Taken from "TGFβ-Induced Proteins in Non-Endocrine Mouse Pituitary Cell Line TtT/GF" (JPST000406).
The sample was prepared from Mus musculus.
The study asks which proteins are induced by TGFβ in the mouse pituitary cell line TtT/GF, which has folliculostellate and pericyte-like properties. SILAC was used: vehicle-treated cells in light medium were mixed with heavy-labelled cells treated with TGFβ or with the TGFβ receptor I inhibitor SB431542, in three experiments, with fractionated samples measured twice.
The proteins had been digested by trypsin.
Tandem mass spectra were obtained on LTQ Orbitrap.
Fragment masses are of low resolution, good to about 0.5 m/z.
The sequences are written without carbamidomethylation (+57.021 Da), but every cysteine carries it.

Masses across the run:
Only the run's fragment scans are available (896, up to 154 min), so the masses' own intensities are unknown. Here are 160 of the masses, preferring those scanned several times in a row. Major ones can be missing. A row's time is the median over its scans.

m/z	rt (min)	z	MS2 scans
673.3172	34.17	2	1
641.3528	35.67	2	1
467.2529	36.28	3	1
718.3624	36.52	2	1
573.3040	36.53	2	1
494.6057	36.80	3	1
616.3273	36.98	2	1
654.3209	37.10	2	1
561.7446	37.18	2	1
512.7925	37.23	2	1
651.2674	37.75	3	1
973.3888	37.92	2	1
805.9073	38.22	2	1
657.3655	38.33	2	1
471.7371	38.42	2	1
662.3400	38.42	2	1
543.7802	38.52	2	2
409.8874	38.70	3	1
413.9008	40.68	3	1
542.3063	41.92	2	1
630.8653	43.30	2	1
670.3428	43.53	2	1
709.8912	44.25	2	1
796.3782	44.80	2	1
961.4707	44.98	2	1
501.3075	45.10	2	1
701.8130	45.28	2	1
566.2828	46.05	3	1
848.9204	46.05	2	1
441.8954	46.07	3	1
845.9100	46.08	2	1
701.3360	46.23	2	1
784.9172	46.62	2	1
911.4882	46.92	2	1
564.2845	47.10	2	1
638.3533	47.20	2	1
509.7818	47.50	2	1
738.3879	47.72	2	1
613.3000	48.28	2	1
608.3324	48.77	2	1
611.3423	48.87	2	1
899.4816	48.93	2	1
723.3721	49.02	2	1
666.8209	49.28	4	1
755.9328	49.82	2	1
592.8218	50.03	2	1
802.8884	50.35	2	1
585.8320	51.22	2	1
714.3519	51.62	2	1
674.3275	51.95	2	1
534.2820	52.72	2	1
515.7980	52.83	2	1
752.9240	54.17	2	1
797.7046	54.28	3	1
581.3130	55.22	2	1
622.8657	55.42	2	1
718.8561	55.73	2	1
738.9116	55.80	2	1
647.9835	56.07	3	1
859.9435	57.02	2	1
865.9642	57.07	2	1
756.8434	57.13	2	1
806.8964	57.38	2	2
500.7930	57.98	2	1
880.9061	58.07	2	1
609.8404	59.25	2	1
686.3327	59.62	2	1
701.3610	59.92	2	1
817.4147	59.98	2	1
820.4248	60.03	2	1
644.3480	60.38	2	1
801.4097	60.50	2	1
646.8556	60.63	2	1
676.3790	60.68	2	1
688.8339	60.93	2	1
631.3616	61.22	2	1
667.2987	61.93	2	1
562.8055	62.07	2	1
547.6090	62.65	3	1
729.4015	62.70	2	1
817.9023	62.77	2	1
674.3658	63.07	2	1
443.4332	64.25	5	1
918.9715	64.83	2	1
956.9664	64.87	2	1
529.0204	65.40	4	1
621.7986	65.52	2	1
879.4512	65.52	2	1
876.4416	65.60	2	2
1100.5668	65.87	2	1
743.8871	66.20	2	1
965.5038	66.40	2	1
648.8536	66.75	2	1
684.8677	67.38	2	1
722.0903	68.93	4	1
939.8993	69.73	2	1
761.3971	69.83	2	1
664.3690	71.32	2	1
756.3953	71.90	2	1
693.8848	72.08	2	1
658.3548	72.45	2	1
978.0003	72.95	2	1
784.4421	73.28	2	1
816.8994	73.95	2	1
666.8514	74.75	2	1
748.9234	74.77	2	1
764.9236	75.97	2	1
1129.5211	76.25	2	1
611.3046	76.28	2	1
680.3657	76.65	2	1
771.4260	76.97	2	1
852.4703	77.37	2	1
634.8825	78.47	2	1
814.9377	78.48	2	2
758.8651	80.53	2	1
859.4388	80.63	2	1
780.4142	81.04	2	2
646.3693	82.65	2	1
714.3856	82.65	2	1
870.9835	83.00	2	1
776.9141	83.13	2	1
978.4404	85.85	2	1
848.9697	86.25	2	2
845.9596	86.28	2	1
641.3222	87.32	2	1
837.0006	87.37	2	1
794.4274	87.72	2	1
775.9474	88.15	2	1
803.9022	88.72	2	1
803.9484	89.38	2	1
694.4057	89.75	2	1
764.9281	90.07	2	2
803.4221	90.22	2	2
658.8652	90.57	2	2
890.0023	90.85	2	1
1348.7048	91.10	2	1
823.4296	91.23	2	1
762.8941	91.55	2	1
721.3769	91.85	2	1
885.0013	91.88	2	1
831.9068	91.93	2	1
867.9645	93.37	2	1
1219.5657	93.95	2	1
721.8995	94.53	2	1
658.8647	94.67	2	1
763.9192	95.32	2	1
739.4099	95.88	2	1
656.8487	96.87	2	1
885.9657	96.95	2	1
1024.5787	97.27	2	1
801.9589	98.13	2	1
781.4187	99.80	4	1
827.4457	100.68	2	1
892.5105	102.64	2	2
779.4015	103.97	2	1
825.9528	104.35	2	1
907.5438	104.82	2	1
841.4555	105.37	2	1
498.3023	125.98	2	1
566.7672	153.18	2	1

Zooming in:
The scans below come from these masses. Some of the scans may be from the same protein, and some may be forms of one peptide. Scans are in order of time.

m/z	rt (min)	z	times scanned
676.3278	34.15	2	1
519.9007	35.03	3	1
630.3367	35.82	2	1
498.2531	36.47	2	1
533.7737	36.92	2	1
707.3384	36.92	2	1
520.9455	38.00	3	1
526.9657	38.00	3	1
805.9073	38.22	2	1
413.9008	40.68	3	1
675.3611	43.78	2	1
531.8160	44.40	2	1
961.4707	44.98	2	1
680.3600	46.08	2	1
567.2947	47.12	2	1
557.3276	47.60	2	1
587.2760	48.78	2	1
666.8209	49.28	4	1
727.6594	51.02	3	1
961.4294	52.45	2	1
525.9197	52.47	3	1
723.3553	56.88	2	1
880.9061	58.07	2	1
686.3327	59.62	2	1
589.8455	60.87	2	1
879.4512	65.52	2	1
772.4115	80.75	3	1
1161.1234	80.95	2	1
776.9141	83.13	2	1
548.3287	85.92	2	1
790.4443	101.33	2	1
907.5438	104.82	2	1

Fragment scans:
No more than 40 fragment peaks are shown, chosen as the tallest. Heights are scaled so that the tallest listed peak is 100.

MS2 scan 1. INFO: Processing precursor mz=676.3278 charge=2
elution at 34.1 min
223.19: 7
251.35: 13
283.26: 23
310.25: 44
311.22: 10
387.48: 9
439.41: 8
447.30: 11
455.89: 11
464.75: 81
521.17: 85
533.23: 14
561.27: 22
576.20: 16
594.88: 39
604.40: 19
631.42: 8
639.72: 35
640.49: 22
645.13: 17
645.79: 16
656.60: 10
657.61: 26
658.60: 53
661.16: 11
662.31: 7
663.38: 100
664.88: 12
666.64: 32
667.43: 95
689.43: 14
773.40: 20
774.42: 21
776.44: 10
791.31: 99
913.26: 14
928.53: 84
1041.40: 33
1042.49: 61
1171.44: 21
Peak annotations:
310.25,y2 +ER[Label:13C(6)]
439.41,y3 +E
576.20,y4 +H
663.38,y5 +S
791.31,y6 +Q
928.53,y7 +H
464.75,y7(2+)
1041.40,y8 +L
521.17,y8(2+)
594.88,y9(2+) +F
561.27,b4
689.43,b5 +Q
776.44,b6 +S
913.26,b7 +H
1042.49,b8 +E
1171.44,b9 +E
773.40,y6-H2O
774.42,y6-NH3
455.89,y7-H2O(2+)
283.26,a2
533.23,a4
667.43,precursor-H2O(2+)
Candidate sequences:
1. YFLHQSHEER[Label:13C(6)] [very strong, 99%]
Source protein: Ferritin heavy chain (Fth1, P09528)

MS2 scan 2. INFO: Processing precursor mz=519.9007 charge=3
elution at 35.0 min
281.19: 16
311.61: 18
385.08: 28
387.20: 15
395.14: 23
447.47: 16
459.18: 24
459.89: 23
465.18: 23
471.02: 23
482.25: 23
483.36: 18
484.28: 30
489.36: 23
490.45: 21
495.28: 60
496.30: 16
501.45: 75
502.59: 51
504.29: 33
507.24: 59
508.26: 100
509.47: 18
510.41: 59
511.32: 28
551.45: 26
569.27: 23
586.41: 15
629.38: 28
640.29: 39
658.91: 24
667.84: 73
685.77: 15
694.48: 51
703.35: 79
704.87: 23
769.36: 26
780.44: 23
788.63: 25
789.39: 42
Peak annotations:
387.20,y3 +YAK[Label:13C(6)]
501.45,y4 +N
629.38,y5 +Q
789.39,y6 +C
459.89,y7(2+) +E
495.28,y8(2+) +A
482.25,b5
569.27,b6 +S
640.29,b7 +A
769.36,b8 +E
465.18,b9(2+) +C
586.41,b11(2+) +QN
667.84,b12(2+) +Y
703.35,b13(2+) +A
484.28,y4-NH3
658.91,b12-H2O(2+)
694.48,b13-H2O(2+)
Candidate sequences:
1. HMAAASAECQNYAK[Label:13C(6)] [very strong, 99%]
Source protein: Ribosome-binding protein 1 (Rrbp1, Q99PL5)

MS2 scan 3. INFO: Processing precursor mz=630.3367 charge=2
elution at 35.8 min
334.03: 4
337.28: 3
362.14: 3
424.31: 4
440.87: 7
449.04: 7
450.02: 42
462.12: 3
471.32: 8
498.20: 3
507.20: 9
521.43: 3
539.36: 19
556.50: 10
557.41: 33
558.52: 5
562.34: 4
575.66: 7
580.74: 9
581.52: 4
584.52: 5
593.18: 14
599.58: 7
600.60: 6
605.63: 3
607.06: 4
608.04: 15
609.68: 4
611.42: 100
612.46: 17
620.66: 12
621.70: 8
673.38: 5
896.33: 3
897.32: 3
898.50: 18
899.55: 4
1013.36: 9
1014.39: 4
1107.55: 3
Peak annotations:
337.28,y3 +PSK[Label:13C(6)]
471.32,y4 +K[Label:13C(6)]
673.38,y6 +SD
898.50,y8 +PQ
450.02,y8(2+)
1013.36,y9 +D
507.20,y9(2+)
580.74,y10(2+) +F
362.14,b3 +VFD
1107.55,b10
334.03,a3
899.55,y8 iso1
1014.39,y9 iso1
Candidate sequences:
1. VFDPQSDK[Label:13C(6)]PSK[Label:13C(6)] [very strong, 99%]
Source protein: Actin-related protein 2/3 complex subunit 3 (Arpc3, Q9JM76)

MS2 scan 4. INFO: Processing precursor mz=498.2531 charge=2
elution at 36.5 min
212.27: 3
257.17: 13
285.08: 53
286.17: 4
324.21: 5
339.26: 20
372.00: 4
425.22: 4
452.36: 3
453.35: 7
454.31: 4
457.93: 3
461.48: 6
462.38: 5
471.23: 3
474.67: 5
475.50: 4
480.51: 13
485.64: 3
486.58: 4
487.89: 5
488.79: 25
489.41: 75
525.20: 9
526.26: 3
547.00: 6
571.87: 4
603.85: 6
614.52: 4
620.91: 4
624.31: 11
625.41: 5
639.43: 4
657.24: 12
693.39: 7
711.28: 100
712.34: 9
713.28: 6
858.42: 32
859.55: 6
Peak annotations:
339.26,y3 +ASR[Label:13C(6)]
525.20,y5 +AD
624.31,y6 +V
711.28,y7 +S
858.42,y8 +F
285.08,b2 +HF
372.00,b3 +S
471.23,b4 +V
657.24,b6 +AD
693.39,y7-H2O
257.17,a2
489.41,precursor-H2O(2+)
526.26,y5 iso1
625.41,y6 iso1
712.34,y7 iso1
859.55,y8 iso1
Candidate sequences:
1. HFSVADASR[Label:13C(6)] [very strong, 99%]
Source protein: Ubiquitin-like protein 4A (Ubl4a, P21126)

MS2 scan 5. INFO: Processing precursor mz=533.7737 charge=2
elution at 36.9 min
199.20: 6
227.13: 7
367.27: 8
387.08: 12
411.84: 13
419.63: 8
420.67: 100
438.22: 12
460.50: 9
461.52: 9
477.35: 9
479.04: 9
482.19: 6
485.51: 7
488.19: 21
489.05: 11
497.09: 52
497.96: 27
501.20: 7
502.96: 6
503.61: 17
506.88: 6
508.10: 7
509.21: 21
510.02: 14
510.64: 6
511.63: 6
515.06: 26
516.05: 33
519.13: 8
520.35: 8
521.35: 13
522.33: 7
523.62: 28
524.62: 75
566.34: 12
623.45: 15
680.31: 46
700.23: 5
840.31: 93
Peak annotations:
367.27,y3 +ADR[Label:13C(6)]
438.22,y4 +A
509.21,y5 +A
566.34,y6 +G
680.31,y8 +GG
840.31,y9 +C
420.67,y9(2+)
477.35,y10(2+) +L
227.13,b2 +LL
387.08,b3 +C
501.20,b5 +GG
700.23,b8 +GAA
411.84,y9-H2O(2+)
199.20,a2
524.62,precursor-H2O(2+)
Candidate sequences:
1. LLCGGGAAADR[Label:13C(6)] [very strong, 99%]
Source protein: Aldehyde dehydrogenase, mitochondrial (Aldh2, P47738)

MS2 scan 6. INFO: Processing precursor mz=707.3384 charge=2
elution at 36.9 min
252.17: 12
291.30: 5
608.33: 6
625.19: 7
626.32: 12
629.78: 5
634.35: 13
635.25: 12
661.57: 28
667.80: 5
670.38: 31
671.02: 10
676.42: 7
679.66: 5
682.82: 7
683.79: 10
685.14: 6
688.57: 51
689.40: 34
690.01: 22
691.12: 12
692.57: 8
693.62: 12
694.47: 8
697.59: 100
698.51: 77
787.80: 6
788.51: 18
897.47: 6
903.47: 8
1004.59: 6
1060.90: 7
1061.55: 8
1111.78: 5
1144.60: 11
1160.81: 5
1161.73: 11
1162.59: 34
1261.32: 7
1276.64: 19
Peak annotations:
788.51,y7
903.47,y8 +D
1004.59,y9 +T
1162.59,y11 +TG
1276.64,y12 +N
252.17,b2 +HN
626.32,b6
1144.60,y11-H2O
608.33,b6-H2O
Candidate sequences:
1. HNTGTDFSNSSIK[Label:13C(6)] [very strong, 99%]
Source protein: Deubiquitinating protein VCPIP1 (Vcpip1, Q8CDG3)

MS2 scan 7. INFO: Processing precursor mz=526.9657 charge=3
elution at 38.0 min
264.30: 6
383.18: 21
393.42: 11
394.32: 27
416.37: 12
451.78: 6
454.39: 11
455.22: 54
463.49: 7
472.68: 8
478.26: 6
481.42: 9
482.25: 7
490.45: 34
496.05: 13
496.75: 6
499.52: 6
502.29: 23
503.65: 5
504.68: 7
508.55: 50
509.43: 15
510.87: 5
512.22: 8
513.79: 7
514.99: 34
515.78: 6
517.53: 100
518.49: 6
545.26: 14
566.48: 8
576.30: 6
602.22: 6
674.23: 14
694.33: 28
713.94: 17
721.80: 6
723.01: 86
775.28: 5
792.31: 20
Peak annotations:
416.37,y3 +TK[Label:13C(6)]R[Label:13C(6)]
545.26,y4 +E
674.23,y5 +E
394.32,y6(2+) +L
451.78,y7(2+) +D
502.29,y8(2+) +T
602.22,y10(2+) +TV
694.33,y12(2+) +PS
723.01,y13(2+) +G
576.30,b6
792.31,b8 +TD
517.53,b10(2+) +LE
713.94,y13-H2O(2+)
775.28,b8-NH3
Candidate sequences:
1. K[Label:13C(6)]GPSTVTDLEETK[Label:13C(6)]R[Label:13C(6)] [very strong, 99%]
Source protein: AP-2 complex subunit alpha-2 (Ap2a2, P17427)

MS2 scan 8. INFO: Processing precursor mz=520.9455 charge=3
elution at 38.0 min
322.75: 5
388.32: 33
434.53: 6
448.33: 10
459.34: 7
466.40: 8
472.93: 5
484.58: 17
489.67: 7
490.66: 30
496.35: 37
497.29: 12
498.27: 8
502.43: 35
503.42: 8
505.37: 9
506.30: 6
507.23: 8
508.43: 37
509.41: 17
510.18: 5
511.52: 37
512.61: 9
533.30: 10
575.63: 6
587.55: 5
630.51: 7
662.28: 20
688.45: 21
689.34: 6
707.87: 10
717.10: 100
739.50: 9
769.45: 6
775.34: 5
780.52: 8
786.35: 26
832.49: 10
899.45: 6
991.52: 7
Peak annotations:
533.30,y4
662.28,y5 +E
775.34,y6 +L
388.32,y6(2+)
991.52,y8 +TD
496.35,y8(2+)
688.45,y12(2+)
459.34,y12(3+)
717.10,y13(2+) +G
786.35,b8
899.45,b9 +L
707.87,y13-H2O(2+)
Candidate sequences:
1. KGPSTVTDLEETKR [strong, 90%]
Source protein: AP-2 complex subunit alpha-2 (Ap2a2, P17427)

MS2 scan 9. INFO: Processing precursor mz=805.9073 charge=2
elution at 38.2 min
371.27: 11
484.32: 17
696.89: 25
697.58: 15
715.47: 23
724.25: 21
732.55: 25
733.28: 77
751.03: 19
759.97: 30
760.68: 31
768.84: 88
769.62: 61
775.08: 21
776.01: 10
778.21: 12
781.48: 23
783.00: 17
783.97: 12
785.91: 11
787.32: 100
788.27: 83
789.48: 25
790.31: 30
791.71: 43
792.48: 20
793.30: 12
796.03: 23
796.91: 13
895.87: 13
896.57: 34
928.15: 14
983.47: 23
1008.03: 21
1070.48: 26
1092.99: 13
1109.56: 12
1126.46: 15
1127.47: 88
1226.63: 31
Peak annotations:
896.57,y9
983.47,y10 +S
1070.48,y11 +S
1127.47,y12 +G
1226.63,y13 +V
484.32,b5
715.47,b8 +GSS
1109.56,y12-H2O
Candidate sequences:
1. IGDVVGSSGANQQTSGK[Label:13C(6)] [strong, 90%]
Source protein: Phospholipase A-2-activating protein (Plaa, P27612)

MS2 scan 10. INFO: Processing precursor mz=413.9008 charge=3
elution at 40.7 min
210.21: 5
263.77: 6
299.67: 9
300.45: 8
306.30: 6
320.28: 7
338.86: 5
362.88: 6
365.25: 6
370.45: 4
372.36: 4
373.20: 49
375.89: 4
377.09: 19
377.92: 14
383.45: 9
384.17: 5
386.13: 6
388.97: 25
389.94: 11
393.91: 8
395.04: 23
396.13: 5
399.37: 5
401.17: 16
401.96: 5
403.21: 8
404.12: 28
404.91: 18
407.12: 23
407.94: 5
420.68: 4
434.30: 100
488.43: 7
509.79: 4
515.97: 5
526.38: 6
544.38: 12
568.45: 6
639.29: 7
Peak annotations:
210.21,y2 +GK[Label:13C(6)]
373.20,y3 +Y
488.43,y4 +D
526.38,b4
320.28,b5(2+) +L
377.09,b6(2+) +I
434.30,b7(2+) +D
515.97,b8(2+) +Y
544.38,b9(2+) +G
Candidate sequences:
1. HR[Label:13C(6)]PELIDYGK[Label:13C(6)] [very strong, 99%]
Source protein: Alpha-actinin-1 (Actn1, Q7TPR4)

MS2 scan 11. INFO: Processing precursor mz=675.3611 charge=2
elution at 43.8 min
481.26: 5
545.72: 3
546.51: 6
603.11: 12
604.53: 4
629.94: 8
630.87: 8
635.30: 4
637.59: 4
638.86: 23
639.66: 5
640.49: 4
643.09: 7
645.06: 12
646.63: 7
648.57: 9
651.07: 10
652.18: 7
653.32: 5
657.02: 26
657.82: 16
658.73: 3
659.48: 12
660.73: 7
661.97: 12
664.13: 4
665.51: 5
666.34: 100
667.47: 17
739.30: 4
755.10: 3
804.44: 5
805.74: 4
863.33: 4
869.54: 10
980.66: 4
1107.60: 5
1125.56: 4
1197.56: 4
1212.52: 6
Peak annotations:
546.51,y4
659.48,y5 +I
869.54,y7 +PL
1125.56,y9 +QQ
481.26,b4
804.44,b7 +PLI
1197.56,b10 +TYE
980.66,y8-NH3
1107.60,y9-H2O
666.34,precursor-H2O(2+)
Candidate sequences:
1. HSQQPLITYEK[Label:13C(6)] [very strong, 99%]
Source protein: Ferric-chelate reductase 1 (FRRS1, Q8K385)

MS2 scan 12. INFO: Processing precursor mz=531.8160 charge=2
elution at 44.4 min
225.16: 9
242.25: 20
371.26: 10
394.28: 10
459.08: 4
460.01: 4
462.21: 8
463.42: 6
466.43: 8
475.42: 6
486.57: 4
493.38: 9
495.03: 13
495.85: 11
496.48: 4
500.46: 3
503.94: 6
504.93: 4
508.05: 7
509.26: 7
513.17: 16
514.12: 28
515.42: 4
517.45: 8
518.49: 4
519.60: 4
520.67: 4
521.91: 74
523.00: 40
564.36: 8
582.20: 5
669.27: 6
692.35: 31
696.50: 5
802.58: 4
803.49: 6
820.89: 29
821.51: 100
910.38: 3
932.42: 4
Peak annotations:
394.28,y3 +LQK[Label:13C(6)]
493.38,y4 +V
564.36,y5 +A
692.35,y7 +GA
821.51,y8 +E
242.25,b2 +IQ
371.26,b3 +E
669.27,b7
910.38,b9 +LQ
803.49,y8-H2O
466.43,y9-H2O(2+)
225.16,b2-NH3
Candidate sequences:
1. IQEGAAVLQK[Label:13C(6)] [very strong, 99%]
Source protein: ADP-ribosylation factor 4 (Arf4, P61750)

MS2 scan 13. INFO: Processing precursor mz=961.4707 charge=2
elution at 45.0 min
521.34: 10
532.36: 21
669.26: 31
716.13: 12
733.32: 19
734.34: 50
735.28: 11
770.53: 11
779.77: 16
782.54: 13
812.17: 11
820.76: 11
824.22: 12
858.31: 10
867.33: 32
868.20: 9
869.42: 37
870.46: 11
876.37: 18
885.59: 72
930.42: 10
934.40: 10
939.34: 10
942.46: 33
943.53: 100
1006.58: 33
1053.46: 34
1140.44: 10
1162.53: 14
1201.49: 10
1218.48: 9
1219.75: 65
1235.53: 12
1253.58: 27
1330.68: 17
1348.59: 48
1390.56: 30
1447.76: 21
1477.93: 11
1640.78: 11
Peak annotations:
532.36,y4
669.26,y5 +H
782.54,y6 +L
869.42,y7 +S
1006.58,y8 +H
1162.53,y10 +GV
1219.75,y11 +G
1348.59,y12 +E
1447.76,y13 +V
824.22,y15(2+) +AQ
867.33,y16(2+) +S
1053.46,b11
1140.44,b12 +S
1253.58,b13 +L
1390.56,b14 +H
1640.78,b16 +SY
885.59,b17(2+) +E
1201.49,y11-H2O
1330.68,y12-H2O
1235.53,b13-H2O
870.46,y7 iso1
Candidate sequences:
1. TSSAQVEGGVHSLHSYEK[Label:13C(6)] [very strong, 99%]
Source protein: Inosine-5'-monophosphate dehydrogenase 2 (Impdh2, P24547)

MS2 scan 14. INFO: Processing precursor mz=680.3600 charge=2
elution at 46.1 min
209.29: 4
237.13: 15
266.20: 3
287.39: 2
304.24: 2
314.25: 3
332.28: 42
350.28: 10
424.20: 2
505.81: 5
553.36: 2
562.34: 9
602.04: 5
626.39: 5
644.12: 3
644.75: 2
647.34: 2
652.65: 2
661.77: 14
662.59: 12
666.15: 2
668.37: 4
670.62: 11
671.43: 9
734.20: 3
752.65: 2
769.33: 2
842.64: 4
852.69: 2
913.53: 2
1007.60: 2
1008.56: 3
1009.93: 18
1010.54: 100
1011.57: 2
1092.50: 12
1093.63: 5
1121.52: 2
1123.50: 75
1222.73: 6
Peak annotations:
626.39,y5
913.53,y8 +ASE
1010.54,y9 +P
505.81,y9(2+)
1123.50,y10 +L
562.34,y10(2+)
1222.73,y11 +V
237.13,b2 +HV
350.28,b3 +L
553.36,y10-H2O(2+)
332.28,b3-H2O
209.29,a2
1011.57,y9 iso1
Candidate sequences:
1. HVLPASETACLR[Label:13C(6)] [very strong, 99%]
Source protein: Protein canopy homolog 4 (Cnpy4, Q8BQ47)

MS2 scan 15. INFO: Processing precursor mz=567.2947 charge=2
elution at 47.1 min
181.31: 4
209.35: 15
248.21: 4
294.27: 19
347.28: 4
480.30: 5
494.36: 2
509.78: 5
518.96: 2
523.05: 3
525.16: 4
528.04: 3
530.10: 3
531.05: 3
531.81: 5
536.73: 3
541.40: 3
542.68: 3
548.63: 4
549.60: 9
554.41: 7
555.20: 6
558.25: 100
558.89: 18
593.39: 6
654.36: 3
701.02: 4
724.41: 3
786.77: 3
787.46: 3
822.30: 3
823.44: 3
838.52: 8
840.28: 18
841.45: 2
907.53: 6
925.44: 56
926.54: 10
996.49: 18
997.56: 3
Peak annotations:
294.27,y2 +LR[Label:13C(6)]
480.30,y4 +GE
593.39,y5 +L
724.41,y6 +M
838.52,y7 +N
925.44,y8 +S
996.49,y9 +A
209.35,b2 +HA
541.40,b5 +SNM
654.36,b6 +L
840.28,b8 +GE
907.53,y8-H2O
822.30,b8-H2O
558.25,precursor-H2O(2+)
841.45,b8 iso1
926.54,y8 iso1
997.56,y9 iso1
Candidate sequences:
1. HASNMLGELR[Label:13C(6)] [very strong, 99%]
Source protein: Vacuolar protein sorting-associated protein 35 (Vps35, Q9EQH3)

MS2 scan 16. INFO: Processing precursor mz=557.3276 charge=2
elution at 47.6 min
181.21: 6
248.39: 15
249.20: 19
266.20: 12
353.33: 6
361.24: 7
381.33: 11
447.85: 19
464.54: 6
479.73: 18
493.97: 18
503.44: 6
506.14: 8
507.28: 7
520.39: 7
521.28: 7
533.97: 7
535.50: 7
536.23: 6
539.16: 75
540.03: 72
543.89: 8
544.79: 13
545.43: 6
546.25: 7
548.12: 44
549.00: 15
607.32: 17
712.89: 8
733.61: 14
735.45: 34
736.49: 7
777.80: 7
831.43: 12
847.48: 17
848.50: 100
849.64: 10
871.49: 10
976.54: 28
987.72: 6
Peak annotations:
181.21,y1 +R[Label:13C(6)]
381.33,y3 +AE
607.32,y5 +LL
735.45,y6 +Q
848.50,y7 +L
976.54,y8 +Q
266.20,b2 +HQ
733.61,b6
831.43,y7-NH3
249.20,b2-NH3
361.24,b3-H2O
548.12,precursor-H2O(2+)
736.49,y6 iso1
849.64,y7 iso1
Candidate sequences:
1. HQLQLLAER[Label:13C(6)] [very strong, 99%]
Source protein: Glutamine--tRNA ligase (Qars1, Q8BML9)

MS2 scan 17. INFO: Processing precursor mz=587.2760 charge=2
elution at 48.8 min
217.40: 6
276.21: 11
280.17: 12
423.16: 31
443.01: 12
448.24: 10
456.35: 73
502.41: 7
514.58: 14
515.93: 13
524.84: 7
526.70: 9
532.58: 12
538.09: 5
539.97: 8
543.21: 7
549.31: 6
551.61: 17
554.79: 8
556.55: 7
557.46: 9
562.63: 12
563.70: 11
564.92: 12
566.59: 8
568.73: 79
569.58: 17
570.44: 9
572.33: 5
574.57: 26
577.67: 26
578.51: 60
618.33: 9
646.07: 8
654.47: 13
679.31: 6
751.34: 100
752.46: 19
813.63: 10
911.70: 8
Peak annotations:
280.17,y2 +VR[Label:13C(6)]
557.46,y4 +NY
654.47,y5 +P
751.34,y6 +P
456.35,y7(2+) +C
423.16,b3 +FDC
578.51,precursor-H2O(2+)
752.46,y6 iso1
Candidate sequences:
1. FDCPPNYVR[Label:13C(6)] [very strong, 99%]
Source protein: Fibulin-2 (Fbln2, P37889)

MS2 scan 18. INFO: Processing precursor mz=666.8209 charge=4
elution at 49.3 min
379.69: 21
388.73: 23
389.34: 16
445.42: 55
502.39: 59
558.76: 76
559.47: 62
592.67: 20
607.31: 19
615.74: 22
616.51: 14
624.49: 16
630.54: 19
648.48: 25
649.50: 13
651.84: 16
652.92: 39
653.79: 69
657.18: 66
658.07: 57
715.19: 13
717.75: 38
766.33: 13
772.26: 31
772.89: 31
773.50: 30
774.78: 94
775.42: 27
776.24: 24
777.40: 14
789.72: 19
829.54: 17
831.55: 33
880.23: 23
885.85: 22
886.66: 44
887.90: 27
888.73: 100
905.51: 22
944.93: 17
Peak annotations:
717.75,y12(2+)
774.78,y13(2+) +N
831.55,y14(2+) +L
888.73,y15(2+) +N
944.93,y16(2+) +I
630.54,y16(3+)
388.73,b7(2+)
445.42,b8(2+) +I
502.39,b9(2+) +N
558.76,b10(2+) +L
615.74,b11(2+) +N
829.54,b15(2+)
Candidate sequences:
1. HHNQSTAINLNNPESQSMHLETR[Label:13C(6)] [strong, 90%]
Source protein: Eukaryotic translation initiation factor 3 subunit A (Eif3a, P23116)

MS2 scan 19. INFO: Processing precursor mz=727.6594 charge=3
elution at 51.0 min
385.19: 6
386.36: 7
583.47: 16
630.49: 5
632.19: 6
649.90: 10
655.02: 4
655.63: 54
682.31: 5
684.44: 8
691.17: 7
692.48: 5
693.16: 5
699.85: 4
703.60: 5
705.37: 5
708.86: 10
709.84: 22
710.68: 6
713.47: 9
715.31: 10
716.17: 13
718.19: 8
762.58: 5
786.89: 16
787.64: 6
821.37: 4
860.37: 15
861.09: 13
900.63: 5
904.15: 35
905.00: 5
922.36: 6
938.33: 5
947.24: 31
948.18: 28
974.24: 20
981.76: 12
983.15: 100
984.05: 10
Peak annotations:
821.37,y7
922.36,y8 +T
786.89,y14(2+)
860.37,y15(2+) +F
904.15,y16(2+) +S
947.24,y17(2+) +S
983.15,y18(2+) +A
630.49,b12(2+)
762.58,b14(2+) +TY
900.63,b16(2+) +FE
655.63,y18(3+) or y11-H2O(2+)
Candidate sequences:
1. SEASSFSASHHMTYFEASAK[Label:13C(6)] [strong, 90%]
Source protein: Ras-related protein R-Ras (Rras, P10833)

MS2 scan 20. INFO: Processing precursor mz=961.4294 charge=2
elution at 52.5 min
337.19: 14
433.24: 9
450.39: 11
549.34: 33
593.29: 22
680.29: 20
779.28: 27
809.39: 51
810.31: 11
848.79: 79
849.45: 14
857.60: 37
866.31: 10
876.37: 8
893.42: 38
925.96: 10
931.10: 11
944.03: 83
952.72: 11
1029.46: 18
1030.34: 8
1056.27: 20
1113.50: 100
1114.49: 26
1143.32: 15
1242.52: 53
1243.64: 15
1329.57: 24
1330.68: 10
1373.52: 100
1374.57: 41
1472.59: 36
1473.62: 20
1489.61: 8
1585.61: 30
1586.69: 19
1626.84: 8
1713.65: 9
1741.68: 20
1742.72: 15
Peak annotations:
593.29,y4
779.28,y5 +W
893.42,y6 +N
1056.27,y7 +Y
1113.50,y8 +G
1242.52,y9 +E
1373.52,y10 +M
1472.59,y11 +V
1585.61,y12 +L
1713.65,y13 +Q
857.60,y13(2+)
925.96,y14(2+) +H
337.19,b3 +AHQ
450.39,b4 +L
549.34,b5 +V
680.29,b6 +M
809.39,b7 +E
866.31,b8 +G
1029.46,b9 +Y
1329.57,b11 +NW
1489.61,b12 +C
1626.84,b13 +H
1741.68,b14 +D
876.37,y6-NH3
849.45,b8-NH3
433.24,y3 or b4-NH3
952.72,precursor-H2O(2+)
810.31,b7 iso1
1030.34,b9 iso1
1114.49,y8 iso1
1243.64,y9 iso1
1330.68,b11 iso1
1374.57,y10 iso1
1473.62,y11 iso1
1586.69,y12 iso1
1742.72,b14 iso1
Candidate sequences:
1. AHQLVMEGYNWCHDR[Label:13C(6)] [very strong, 99%]
Source protein: Serine/threonine-protein phosphatase 2A catalytic subunit alpha isoform (Ppp2ca, P63330) (or a close relative)

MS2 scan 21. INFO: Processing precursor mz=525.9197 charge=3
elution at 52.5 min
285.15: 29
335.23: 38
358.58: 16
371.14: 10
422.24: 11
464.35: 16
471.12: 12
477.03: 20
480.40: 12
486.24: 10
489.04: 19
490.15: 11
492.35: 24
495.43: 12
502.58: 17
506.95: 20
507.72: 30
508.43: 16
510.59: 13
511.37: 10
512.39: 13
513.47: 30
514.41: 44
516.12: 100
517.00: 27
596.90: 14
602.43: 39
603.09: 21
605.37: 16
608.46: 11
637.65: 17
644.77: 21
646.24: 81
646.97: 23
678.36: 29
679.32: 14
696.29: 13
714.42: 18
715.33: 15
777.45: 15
Peak annotations:
492.35,y4
605.37,y5 +I
489.04,y8(2+) +QDQ
646.24,y10(2+) +WE
285.15,b2 +FH
422.24,b6(2+)
486.24,b7(2+) +Q
Candidate sequences:
1. FHWEQDQIAHMK[Label:13C(6)] [very strong, 99%]
Source protein: ATP-binding cassette sub-family F member 2 (Abcf2, Q99LE6)

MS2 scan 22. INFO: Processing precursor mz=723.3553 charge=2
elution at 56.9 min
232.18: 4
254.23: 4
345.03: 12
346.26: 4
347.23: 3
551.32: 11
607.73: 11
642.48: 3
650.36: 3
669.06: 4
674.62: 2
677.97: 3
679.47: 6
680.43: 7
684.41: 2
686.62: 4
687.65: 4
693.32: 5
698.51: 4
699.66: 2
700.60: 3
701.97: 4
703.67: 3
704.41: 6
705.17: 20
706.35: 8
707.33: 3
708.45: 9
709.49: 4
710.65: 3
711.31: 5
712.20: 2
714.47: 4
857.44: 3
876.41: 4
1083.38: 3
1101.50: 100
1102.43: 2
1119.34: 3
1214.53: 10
Peak annotations:
876.41,y8
1101.50,y10 +PQ
551.32,y10(2+)
1214.53,y11 +I
607.73,y11(2+)
345.03,b3 +ACI
1119.34,b10
1083.38,y10-H2O
714.47,precursor-H2O(2+)
Candidate sequences:
1. ACIPQSFTVDSSK[Label:13C(6)] [very strong, 98%]
Source protein: Filamin-B (Flnb, Q80X90)

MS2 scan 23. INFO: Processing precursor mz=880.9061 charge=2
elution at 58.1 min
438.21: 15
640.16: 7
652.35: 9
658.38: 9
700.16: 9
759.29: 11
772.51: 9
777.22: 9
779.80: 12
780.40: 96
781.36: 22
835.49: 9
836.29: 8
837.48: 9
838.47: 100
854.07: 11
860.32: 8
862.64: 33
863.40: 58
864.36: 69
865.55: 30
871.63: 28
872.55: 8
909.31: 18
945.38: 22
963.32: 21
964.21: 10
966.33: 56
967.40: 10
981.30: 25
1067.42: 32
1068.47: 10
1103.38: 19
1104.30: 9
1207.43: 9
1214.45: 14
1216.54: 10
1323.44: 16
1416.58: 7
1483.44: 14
Peak annotations:
438.21,y3 +CPR[Label:13C(6)]
780.40,y6 +PNM
909.31,y7 +E
966.33,y8 +G
1067.42,y9 +T
1214.45,y10 +F
658.38,y11(2+) +T
1416.58,y12 +T
981.30,b10
1323.44,b13 +PNM
1483.44,b14 +C
777.22,b8-H2O
963.32,b10-H2O
871.63,precursor-H2O(2+)
781.36,y6 iso1
964.21,b10-H2O iso1
967.40,y8 iso1
1068.47,y9 iso1
Candidate sequences:
1. ASSVTTFTGEPNMCPR[Label:13C(6)] [very strong, 99%]
Source protein: Cysteine-rich protein 2 (Crip2, Q9DCT8)

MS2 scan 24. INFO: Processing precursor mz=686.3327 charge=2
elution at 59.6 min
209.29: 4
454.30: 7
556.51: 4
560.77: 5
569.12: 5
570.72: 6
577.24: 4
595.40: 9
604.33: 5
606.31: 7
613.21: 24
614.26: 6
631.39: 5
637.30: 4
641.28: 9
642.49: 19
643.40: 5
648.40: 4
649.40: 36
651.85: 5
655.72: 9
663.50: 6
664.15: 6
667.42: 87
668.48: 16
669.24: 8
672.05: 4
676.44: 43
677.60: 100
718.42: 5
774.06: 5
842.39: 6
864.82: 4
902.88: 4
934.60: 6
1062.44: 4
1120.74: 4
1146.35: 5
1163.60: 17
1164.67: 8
Peak annotations:
454.30,y3 +CLR[Label:13C(6)]
569.12,y4 +D
934.60,y7 +AFF
1062.44,y8 +Q
1163.60,y9 +T
209.29,b2 +HA
677.60,precursor-H2O(2+)
1164.67,y9 iso1
Candidate sequences:
1. HATQAFFDCLR[Label:13C(6)] [moderate, 65%]
Source protein: Dehydrogenase/reductase SDR family member 7B (Dhrs7b, Q99J47), if the peptide is right

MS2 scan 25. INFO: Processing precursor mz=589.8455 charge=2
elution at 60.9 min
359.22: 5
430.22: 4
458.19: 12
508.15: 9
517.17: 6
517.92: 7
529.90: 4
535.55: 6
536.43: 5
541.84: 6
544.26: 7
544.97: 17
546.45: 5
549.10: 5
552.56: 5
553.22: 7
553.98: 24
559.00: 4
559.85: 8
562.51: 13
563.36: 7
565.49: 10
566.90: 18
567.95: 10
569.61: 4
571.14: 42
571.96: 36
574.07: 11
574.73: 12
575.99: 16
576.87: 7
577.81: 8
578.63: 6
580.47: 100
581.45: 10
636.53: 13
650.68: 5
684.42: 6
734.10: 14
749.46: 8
Peak annotations:
508.15,y4
636.53,y5 +Q
749.46,y6 +L
430.22,b4
580.47,precursor-H2O(2+)
Candidate sequences:
1. ATEQLQTILR[Label:13C(6)] [very weak, 35%]
Source protein: Importin-4 (Ipo4, Q8VI75), if the peptide is right

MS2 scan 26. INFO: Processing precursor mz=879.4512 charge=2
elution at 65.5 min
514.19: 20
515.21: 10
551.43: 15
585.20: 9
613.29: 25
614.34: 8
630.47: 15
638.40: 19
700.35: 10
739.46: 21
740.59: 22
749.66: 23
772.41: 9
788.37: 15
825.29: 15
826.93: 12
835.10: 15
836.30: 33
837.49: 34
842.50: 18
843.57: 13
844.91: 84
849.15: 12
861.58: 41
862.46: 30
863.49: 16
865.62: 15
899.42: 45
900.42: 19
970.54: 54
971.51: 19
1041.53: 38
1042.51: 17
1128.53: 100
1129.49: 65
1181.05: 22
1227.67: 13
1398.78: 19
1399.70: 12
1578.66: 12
Peak annotations:
551.43,y4
638.40,y5 +S
739.46,y6 +T
899.42,y7 +C
970.54,y8 +A
1041.53,y9 +A
1128.53,y10 +S
1227.67,y11 +V
1398.78,y13 +GN
749.66,y14(2+) +V
630.47,b6
788.37,b8 +SA
740.59,y14-H2O(2+)
514.19,b5-NH3
613.29,b6-NH3
842.50,b9-NH3
614.34,b6-NH3 iso1
843.57,b9-NH3 iso1
900.42,y7 iso1
971.51,y8 iso1
1042.51,y9 iso1
1129.49,y10 iso1
1399.70,y13 iso1
Candidate sequences:
1. IFVGNVSAACTSQELR[Label:13C(6)] [very strong, 99%]
Source protein: RNA-binding protein 14 (Rbm14, Q8C2Q3)

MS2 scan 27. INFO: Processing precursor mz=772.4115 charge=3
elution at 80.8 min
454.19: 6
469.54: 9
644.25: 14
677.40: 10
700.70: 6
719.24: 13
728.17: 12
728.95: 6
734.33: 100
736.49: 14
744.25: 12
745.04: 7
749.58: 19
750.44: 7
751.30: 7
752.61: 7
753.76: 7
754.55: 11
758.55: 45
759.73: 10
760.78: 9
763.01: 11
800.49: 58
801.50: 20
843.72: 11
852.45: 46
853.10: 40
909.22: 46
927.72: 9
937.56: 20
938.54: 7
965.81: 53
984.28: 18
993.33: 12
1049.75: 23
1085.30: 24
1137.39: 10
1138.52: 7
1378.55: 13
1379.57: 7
Peak annotations:
800.49,y8
937.56,y9 +H
469.54,y9(2+)
719.24,y13(2+)
852.45,y15(2+) +HE
909.22,y16(2+) +L
965.81,y17(2+) +L
644.25,y17(3+)
677.40,y18(3+) +V
734.33,y20(3+) +GN
1137.39,b10
1378.55,b12 +IQ
758.55,b13(2+) +H
993.33,b18(2+)
1049.75,b19(2+) +I
1085.30,b20(2+) +A
843.72,y15-H2O(2+)
927.72,b17-H2O(2+)
984.28,b18-H2O(2+)
749.58,b7 or b13-H2O(2+)
801.50,y8 iso1
938.54,y9 iso1
1138.52,b10 iso1
1379.57,b12 iso1
Candidate sequences:
1. DGNVLLHEMQIQHPTASLIAK [weak, 60%]
2. DGNVLLHEMQIQHPTASIIAK [very weak, 35%]
Source protein: T-complex protein 1 subunit zeta (Cct6a, P80317) (or a close relative)

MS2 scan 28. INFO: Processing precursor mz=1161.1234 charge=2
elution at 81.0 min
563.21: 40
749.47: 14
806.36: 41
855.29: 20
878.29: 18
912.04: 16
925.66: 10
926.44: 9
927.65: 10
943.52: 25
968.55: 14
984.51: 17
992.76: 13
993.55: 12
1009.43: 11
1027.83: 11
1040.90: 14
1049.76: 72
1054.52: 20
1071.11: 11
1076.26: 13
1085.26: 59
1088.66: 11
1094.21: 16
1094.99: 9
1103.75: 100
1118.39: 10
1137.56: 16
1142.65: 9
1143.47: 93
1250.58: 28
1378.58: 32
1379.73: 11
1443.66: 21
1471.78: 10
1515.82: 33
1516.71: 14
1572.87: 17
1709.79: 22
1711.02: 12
Peak annotations:
806.36,y8
943.52,y9 +H
1443.66,y13
1572.87,y14 +E
1709.79,y15 +H
855.29,y15(2+)
912.04,y16(2+) +L
968.55,y17(2+) +L
1103.75,y20(2+) +GNV
749.47,b7
878.29,b8 +E
1009.43,b9 +M
1137.56,b10 +Q
1250.58,b11 +I
1378.58,b12 +Q
1515.82,b13 +H
1049.76,b19(2+)
1085.26,b20(2+) +A
925.66,y9-H2O
1054.52,y10-NH3
1379.73,b12 iso1
1516.71,b13 iso1
Candidate sequences:
1. DGNVLLHEMQIQHPTASLIAK[Label:13C(6)] [moderate, 65%]
2. DGNVLLHEMQIQHPTASIIAK[Label:13C(6)] [very weak, 35%]
Source protein: T-complex protein 1 subunit zeta (Cct6a, P80317) (or a close relative)

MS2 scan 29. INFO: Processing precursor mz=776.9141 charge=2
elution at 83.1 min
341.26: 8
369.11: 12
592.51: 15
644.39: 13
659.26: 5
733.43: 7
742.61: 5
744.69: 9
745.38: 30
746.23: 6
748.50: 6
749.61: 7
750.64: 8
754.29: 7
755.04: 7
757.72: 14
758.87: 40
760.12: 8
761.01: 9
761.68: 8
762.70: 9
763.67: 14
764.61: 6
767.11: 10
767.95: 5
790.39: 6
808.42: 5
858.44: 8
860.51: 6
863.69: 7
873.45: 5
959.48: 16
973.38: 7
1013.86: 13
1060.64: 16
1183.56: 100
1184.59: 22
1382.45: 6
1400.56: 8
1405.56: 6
Peak annotations:
644.39,y5
745.38,y6 +T
858.44,y7 +L
959.48,y8 +T
1060.64,y9 +T
808.42,b7
1400.56,b12
790.39,b7-H2O
746.23,y6 iso1
Candidate sequences:
1. YSELTTLTSQYIK[Label:13C(6)] [very strong, 99%]
Source protein: Plectin (Plec, Q9QXS1)

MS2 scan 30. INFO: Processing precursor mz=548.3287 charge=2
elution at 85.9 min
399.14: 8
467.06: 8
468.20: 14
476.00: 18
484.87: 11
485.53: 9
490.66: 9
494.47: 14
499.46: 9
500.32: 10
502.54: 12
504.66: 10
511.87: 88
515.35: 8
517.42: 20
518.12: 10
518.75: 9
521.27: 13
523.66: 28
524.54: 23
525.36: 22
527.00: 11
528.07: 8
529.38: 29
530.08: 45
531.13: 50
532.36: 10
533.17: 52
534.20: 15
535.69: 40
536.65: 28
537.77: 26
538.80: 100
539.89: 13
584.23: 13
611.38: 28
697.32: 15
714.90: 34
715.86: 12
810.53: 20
Peak annotations:
584.23,y5
697.32,y6 +L
810.53,y7 +L
399.14,b4
611.38,b6 +LV
467.06,y4-H2O
468.20,y4-NH3
Candidate sequences:
1. DAVLLVFANK[Label:13C(6)] [very strong, 99%]
Source protein: ADP-ribosylation factor 1 (Arf1, P84078) (or a close relative)

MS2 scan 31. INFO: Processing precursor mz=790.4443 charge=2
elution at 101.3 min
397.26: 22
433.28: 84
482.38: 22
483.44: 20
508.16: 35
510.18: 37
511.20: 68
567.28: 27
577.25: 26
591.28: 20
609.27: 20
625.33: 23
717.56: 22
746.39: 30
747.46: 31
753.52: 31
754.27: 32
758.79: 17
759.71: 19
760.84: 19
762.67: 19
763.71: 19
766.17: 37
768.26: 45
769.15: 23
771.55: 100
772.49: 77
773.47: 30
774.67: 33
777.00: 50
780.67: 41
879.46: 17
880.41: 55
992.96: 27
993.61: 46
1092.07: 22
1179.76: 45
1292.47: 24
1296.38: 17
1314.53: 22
Peak annotations:
567.28,y5
766.17,y7 +QA
880.41,y8 +N
993.61,y9 +L
1179.76,y11 +SV
1292.47,y12 +L
1314.53,b13
Candidate sequences:
1. TEGLSVLNQAMAVIK[Label:13C(6)] [very strong, 99%]
Source protein: Eukaryotic translation initiation factor 2 subunit 1 (Eif2s1, Q6ZWX6)

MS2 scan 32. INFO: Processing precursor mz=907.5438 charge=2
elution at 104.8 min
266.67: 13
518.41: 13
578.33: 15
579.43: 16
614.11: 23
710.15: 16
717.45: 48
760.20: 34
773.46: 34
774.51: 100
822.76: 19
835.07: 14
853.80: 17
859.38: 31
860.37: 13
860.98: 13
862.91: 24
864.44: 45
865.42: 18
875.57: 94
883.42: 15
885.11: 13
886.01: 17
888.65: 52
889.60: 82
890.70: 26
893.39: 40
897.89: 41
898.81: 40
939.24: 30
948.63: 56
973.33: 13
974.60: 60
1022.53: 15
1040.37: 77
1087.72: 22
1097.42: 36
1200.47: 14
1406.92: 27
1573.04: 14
Peak annotations:
717.45,y6
774.51,y7 +G
875.57,y8 +T
974.60,y9 +V
1087.72,y10 +L
1200.47,y11 +L
1573.04,y15
614.11,b6
1040.37,b10
1097.42,b11 +G
1406.92,b14 +PLV
1022.53,b10-H2O
Candidate sequences:
1. QLDSGLLLVTGPLVINR[Label:13C(6)] [very strong, 99%]
Source protein: Large ribosomal subunit protein eL6 (Rpl6, P47911)

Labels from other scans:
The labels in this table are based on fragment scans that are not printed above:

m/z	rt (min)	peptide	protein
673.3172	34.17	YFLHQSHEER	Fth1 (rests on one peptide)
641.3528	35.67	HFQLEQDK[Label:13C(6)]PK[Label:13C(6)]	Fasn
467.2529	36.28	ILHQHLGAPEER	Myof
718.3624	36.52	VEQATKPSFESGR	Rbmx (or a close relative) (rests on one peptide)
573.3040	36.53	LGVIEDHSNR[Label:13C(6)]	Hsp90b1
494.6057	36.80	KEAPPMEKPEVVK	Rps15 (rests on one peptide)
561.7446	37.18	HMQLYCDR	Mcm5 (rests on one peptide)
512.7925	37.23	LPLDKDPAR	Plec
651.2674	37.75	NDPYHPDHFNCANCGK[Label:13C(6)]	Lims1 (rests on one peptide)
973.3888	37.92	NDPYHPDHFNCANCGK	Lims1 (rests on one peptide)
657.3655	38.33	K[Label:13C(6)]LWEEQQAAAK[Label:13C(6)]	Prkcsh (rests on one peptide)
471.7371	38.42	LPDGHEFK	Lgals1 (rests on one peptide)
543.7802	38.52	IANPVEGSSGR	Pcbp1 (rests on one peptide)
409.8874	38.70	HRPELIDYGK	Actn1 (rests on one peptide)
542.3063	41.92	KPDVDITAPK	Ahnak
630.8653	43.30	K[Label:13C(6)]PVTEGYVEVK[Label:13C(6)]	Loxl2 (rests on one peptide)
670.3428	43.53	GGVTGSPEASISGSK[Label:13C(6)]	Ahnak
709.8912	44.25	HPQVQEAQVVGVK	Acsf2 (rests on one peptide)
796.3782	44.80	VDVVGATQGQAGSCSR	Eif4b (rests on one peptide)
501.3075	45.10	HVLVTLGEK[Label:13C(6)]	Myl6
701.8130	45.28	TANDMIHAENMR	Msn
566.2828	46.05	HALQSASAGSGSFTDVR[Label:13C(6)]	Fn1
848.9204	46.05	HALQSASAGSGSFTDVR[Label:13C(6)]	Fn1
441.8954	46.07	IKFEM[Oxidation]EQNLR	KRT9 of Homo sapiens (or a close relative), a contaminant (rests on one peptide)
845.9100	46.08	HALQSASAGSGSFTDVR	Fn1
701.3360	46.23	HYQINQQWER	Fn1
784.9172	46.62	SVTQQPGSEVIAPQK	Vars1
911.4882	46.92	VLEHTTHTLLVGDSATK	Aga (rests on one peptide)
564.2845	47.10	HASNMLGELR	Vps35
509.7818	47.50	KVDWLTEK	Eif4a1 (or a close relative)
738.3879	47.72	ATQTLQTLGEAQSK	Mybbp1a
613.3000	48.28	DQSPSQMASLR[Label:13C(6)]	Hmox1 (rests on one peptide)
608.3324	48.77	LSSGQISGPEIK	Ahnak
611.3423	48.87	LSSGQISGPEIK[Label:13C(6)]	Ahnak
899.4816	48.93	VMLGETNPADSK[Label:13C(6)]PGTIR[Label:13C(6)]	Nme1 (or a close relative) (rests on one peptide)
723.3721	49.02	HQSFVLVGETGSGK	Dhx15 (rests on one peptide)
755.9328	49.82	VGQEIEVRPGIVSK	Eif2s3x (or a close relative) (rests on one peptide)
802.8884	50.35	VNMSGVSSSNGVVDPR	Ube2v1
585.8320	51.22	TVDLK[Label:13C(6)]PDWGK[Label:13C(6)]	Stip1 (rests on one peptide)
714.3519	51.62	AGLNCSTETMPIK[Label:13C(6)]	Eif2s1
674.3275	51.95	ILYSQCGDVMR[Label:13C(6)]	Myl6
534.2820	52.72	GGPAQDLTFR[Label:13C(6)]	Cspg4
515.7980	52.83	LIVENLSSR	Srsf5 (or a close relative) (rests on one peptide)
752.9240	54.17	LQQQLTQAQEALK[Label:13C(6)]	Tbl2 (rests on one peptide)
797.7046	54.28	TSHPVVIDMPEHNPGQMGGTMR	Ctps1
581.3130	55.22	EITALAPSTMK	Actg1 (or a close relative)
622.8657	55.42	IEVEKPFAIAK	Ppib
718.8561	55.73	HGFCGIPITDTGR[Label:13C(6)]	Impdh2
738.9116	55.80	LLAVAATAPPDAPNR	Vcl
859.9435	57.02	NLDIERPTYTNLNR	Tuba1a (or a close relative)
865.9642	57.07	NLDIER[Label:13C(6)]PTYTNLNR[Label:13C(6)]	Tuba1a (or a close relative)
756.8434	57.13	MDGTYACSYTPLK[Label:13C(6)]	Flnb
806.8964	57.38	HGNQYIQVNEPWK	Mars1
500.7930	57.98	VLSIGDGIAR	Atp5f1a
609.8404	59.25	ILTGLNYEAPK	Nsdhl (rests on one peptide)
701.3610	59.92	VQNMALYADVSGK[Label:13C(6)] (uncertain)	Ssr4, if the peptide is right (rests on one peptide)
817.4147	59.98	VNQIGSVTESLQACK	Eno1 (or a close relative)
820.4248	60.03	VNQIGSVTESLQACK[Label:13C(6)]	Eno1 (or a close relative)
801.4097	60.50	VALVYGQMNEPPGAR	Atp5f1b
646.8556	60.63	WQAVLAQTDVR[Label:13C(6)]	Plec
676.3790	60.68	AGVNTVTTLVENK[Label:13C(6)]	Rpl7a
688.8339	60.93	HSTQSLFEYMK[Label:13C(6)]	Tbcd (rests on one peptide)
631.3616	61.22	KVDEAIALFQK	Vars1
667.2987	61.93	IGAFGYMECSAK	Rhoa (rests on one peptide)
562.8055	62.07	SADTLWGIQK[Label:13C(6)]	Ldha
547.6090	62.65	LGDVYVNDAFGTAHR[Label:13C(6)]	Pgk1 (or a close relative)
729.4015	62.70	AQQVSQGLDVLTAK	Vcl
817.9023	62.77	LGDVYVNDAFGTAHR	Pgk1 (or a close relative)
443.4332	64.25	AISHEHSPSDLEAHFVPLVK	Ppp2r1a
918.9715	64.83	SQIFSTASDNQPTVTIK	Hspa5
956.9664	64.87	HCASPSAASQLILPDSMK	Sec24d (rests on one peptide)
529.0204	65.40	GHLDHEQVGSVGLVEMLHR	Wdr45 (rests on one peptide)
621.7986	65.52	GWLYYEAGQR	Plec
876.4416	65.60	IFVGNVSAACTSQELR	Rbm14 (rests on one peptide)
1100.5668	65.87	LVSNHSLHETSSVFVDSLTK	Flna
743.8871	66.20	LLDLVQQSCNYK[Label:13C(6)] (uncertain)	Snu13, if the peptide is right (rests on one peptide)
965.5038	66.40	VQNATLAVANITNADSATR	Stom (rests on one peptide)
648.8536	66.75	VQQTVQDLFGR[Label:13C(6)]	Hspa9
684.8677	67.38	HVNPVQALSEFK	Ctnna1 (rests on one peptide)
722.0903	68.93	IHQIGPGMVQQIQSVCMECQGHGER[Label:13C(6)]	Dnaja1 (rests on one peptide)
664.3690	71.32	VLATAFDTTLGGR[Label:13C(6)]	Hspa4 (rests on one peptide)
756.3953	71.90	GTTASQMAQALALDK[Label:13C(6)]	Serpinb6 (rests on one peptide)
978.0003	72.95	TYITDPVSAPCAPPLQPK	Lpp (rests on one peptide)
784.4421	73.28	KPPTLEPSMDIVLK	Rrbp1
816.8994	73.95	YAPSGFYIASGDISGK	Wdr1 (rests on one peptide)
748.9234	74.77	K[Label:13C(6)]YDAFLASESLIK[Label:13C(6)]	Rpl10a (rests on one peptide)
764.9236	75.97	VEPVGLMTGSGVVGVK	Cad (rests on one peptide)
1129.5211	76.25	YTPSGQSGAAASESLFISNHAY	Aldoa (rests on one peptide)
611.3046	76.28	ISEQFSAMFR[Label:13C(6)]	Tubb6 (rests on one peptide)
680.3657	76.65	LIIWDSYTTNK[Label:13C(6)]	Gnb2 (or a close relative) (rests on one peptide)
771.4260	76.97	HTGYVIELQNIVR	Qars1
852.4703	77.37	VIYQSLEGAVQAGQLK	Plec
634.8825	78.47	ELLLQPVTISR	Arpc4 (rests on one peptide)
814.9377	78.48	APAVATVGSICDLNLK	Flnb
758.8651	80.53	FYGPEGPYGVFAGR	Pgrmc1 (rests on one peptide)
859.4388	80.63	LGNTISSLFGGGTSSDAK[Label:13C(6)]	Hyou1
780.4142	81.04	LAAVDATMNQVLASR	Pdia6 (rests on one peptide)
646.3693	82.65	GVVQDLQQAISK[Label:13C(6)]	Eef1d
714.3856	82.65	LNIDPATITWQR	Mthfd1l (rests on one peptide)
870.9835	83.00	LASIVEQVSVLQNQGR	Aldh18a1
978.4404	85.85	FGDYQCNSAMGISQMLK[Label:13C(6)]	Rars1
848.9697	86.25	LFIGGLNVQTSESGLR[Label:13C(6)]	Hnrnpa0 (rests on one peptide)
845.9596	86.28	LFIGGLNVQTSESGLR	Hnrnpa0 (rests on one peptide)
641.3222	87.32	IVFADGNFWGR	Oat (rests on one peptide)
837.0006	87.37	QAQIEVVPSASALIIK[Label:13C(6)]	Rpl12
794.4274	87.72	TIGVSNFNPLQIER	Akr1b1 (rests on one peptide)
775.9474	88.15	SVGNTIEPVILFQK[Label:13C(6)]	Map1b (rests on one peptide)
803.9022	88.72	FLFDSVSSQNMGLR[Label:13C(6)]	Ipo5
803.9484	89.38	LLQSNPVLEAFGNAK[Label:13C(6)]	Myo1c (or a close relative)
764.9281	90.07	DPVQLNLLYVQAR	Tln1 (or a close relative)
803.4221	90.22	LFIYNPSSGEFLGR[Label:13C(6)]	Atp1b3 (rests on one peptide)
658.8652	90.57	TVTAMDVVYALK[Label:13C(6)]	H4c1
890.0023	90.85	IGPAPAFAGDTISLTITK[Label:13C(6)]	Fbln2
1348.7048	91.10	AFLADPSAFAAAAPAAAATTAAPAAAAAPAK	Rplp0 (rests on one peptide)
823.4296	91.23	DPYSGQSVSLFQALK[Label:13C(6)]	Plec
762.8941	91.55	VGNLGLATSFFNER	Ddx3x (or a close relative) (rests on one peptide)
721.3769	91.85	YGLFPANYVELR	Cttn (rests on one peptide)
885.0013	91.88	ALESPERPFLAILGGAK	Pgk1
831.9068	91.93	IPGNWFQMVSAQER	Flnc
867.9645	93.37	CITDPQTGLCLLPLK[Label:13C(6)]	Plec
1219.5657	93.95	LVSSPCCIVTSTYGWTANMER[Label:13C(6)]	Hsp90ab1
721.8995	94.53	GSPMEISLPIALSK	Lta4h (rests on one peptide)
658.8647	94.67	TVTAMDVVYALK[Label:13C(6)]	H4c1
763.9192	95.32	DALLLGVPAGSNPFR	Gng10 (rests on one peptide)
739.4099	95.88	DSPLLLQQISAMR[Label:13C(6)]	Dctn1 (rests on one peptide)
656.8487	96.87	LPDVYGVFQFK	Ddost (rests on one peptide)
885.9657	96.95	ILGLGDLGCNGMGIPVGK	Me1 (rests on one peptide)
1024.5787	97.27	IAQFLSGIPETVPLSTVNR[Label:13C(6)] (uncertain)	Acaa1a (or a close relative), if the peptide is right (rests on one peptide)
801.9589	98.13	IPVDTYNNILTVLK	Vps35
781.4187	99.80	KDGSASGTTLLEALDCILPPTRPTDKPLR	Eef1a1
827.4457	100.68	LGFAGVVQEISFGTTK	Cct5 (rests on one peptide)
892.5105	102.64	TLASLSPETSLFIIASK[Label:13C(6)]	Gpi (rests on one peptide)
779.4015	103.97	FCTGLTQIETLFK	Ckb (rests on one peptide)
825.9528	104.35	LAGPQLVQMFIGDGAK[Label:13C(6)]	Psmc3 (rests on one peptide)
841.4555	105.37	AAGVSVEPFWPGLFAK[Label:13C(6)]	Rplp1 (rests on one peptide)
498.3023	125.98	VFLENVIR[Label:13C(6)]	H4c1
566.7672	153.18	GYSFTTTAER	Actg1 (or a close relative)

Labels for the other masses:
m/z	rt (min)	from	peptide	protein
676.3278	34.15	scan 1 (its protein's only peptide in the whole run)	YFLHQSHEER[Label:13C(6)]	Fth1 (rests on one peptide)
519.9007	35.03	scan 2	HMAAASAECQNYAK[Label:13C(6)]	Rrbp1
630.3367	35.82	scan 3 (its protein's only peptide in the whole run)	VFDPQSDK[Label:13C(6)]PSK[Label:13C(6)]	Arpc3 (rests on one peptide)
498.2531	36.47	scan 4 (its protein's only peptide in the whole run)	HFSVADASR[Label:13C(6)]	Ubl4a (rests on one peptide)
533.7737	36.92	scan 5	LLCGGGAAADR[Label:13C(6)]	Aldh2
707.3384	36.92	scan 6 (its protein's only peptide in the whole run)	HNTGTDFSNSSIK[Label:13C(6)]	Vcpip1 (rests on one peptide)
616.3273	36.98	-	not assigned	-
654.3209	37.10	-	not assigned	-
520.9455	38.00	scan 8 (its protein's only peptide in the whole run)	KGPSTVTDLEETKR	Ap2a2 (rests on one peptide)
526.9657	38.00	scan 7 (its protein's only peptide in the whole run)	K[Label:13C(6)]GPSTVTDLEETK[Label:13C(6)]R[Label:13C(6)]	Ap2a2 (rests on one peptide)
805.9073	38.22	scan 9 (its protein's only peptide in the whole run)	IGDVVGSSGANQQTSGK[Label:13C(6)]	Plaa (rests on one peptide)
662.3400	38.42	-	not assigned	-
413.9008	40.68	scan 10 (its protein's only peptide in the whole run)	HR[Label:13C(6)]PELIDYGK[Label:13C(6)]	Actn1 (rests on one peptide)
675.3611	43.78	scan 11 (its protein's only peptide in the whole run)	HSQQPLITYEK[Label:13C(6)]	FRRS1 (rests on one peptide)
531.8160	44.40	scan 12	IQEGAAVLQK[Label:13C(6)]	Arf4
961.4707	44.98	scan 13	TSSAQVEGGVHSLHSYEK[Label:13C(6)]	Impdh2
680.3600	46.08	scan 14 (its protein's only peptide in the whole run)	HVLPASETACLR[Label:13C(6)]	Cnpy4 (rests on one peptide)
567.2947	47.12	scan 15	HASNMLGELR[Label:13C(6)]	Vps35
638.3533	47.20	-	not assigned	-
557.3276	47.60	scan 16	HQLQLLAER[Label:13C(6)]	Qars1
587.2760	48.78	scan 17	FDCPPNYVR[Label:13C(6)]	Fbln2
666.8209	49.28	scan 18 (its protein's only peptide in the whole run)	HHNQSTAINLNNPESQSMHLETR[Label:13C(6)]	Eif3a (rests on one peptide)
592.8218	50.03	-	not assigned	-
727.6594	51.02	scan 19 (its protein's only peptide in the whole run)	SEASSFSASHHMTYFEASAK[Label:13C(6)]	Rras (rests on one peptide)
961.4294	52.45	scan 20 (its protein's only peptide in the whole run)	AHQLVMEGYNWCHDR[Label:13C(6)]	Ppp2ca (or a close relative) (rests on one peptide)
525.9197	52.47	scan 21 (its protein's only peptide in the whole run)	FHWEQDQIAHMK[Label:13C(6)]	Abcf2 (rests on one peptide)
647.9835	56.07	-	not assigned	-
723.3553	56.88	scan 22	ACIPQSFTVDSSK[Label:13C(6)]	Flnb
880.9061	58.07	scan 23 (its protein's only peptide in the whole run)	ASSVTTFTGEPNMCPR[Label:13C(6)]	Crip2 (rests on one peptide)
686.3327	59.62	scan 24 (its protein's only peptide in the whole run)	HATQAFFDCLR[Label:13C(6)] (uncertain)	Dhrs7b, if the peptide is right (rests on one peptide)
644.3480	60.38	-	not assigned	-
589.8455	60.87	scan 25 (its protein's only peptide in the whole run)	ATEQLQTILR[Label:13C(6)] (only a guess)	Ipo4, if the peptide is right (rests on one peptide)
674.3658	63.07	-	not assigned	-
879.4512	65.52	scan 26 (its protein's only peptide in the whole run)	IFVGNVSAACTSQELR[Label:13C(6)]	Rbm14 (rests on one peptide)
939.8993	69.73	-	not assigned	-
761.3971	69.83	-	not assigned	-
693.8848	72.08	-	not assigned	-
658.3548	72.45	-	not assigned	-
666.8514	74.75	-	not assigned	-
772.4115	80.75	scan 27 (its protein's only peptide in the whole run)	DGNVLLHEMQIQHPTASLIAK (I or L uncertain)	Cct6a (or a close relative) (rests on one peptide)
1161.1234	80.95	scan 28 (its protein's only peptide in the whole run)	DGNVLLHEMQIQHPTASLIAK[Label:13C(6)] (I or L uncertain)	Cct6a (or a close relative) (rests on one peptide)
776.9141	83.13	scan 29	YSELTTLTSQYIK[Label:13C(6)]	Plec
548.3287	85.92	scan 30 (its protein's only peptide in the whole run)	DAVLLVFANK[Label:13C(6)]	Arf1 (or a close relative) (rests on one peptide)
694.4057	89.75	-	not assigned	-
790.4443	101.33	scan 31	TEGLSVLNQAMAVIK[Label:13C(6)]	Eif2s1
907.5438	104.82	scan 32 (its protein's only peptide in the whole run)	QLDSGLLLVTGPLVINR[Label:13C(6)]	Rpl6 (rests on one peptide)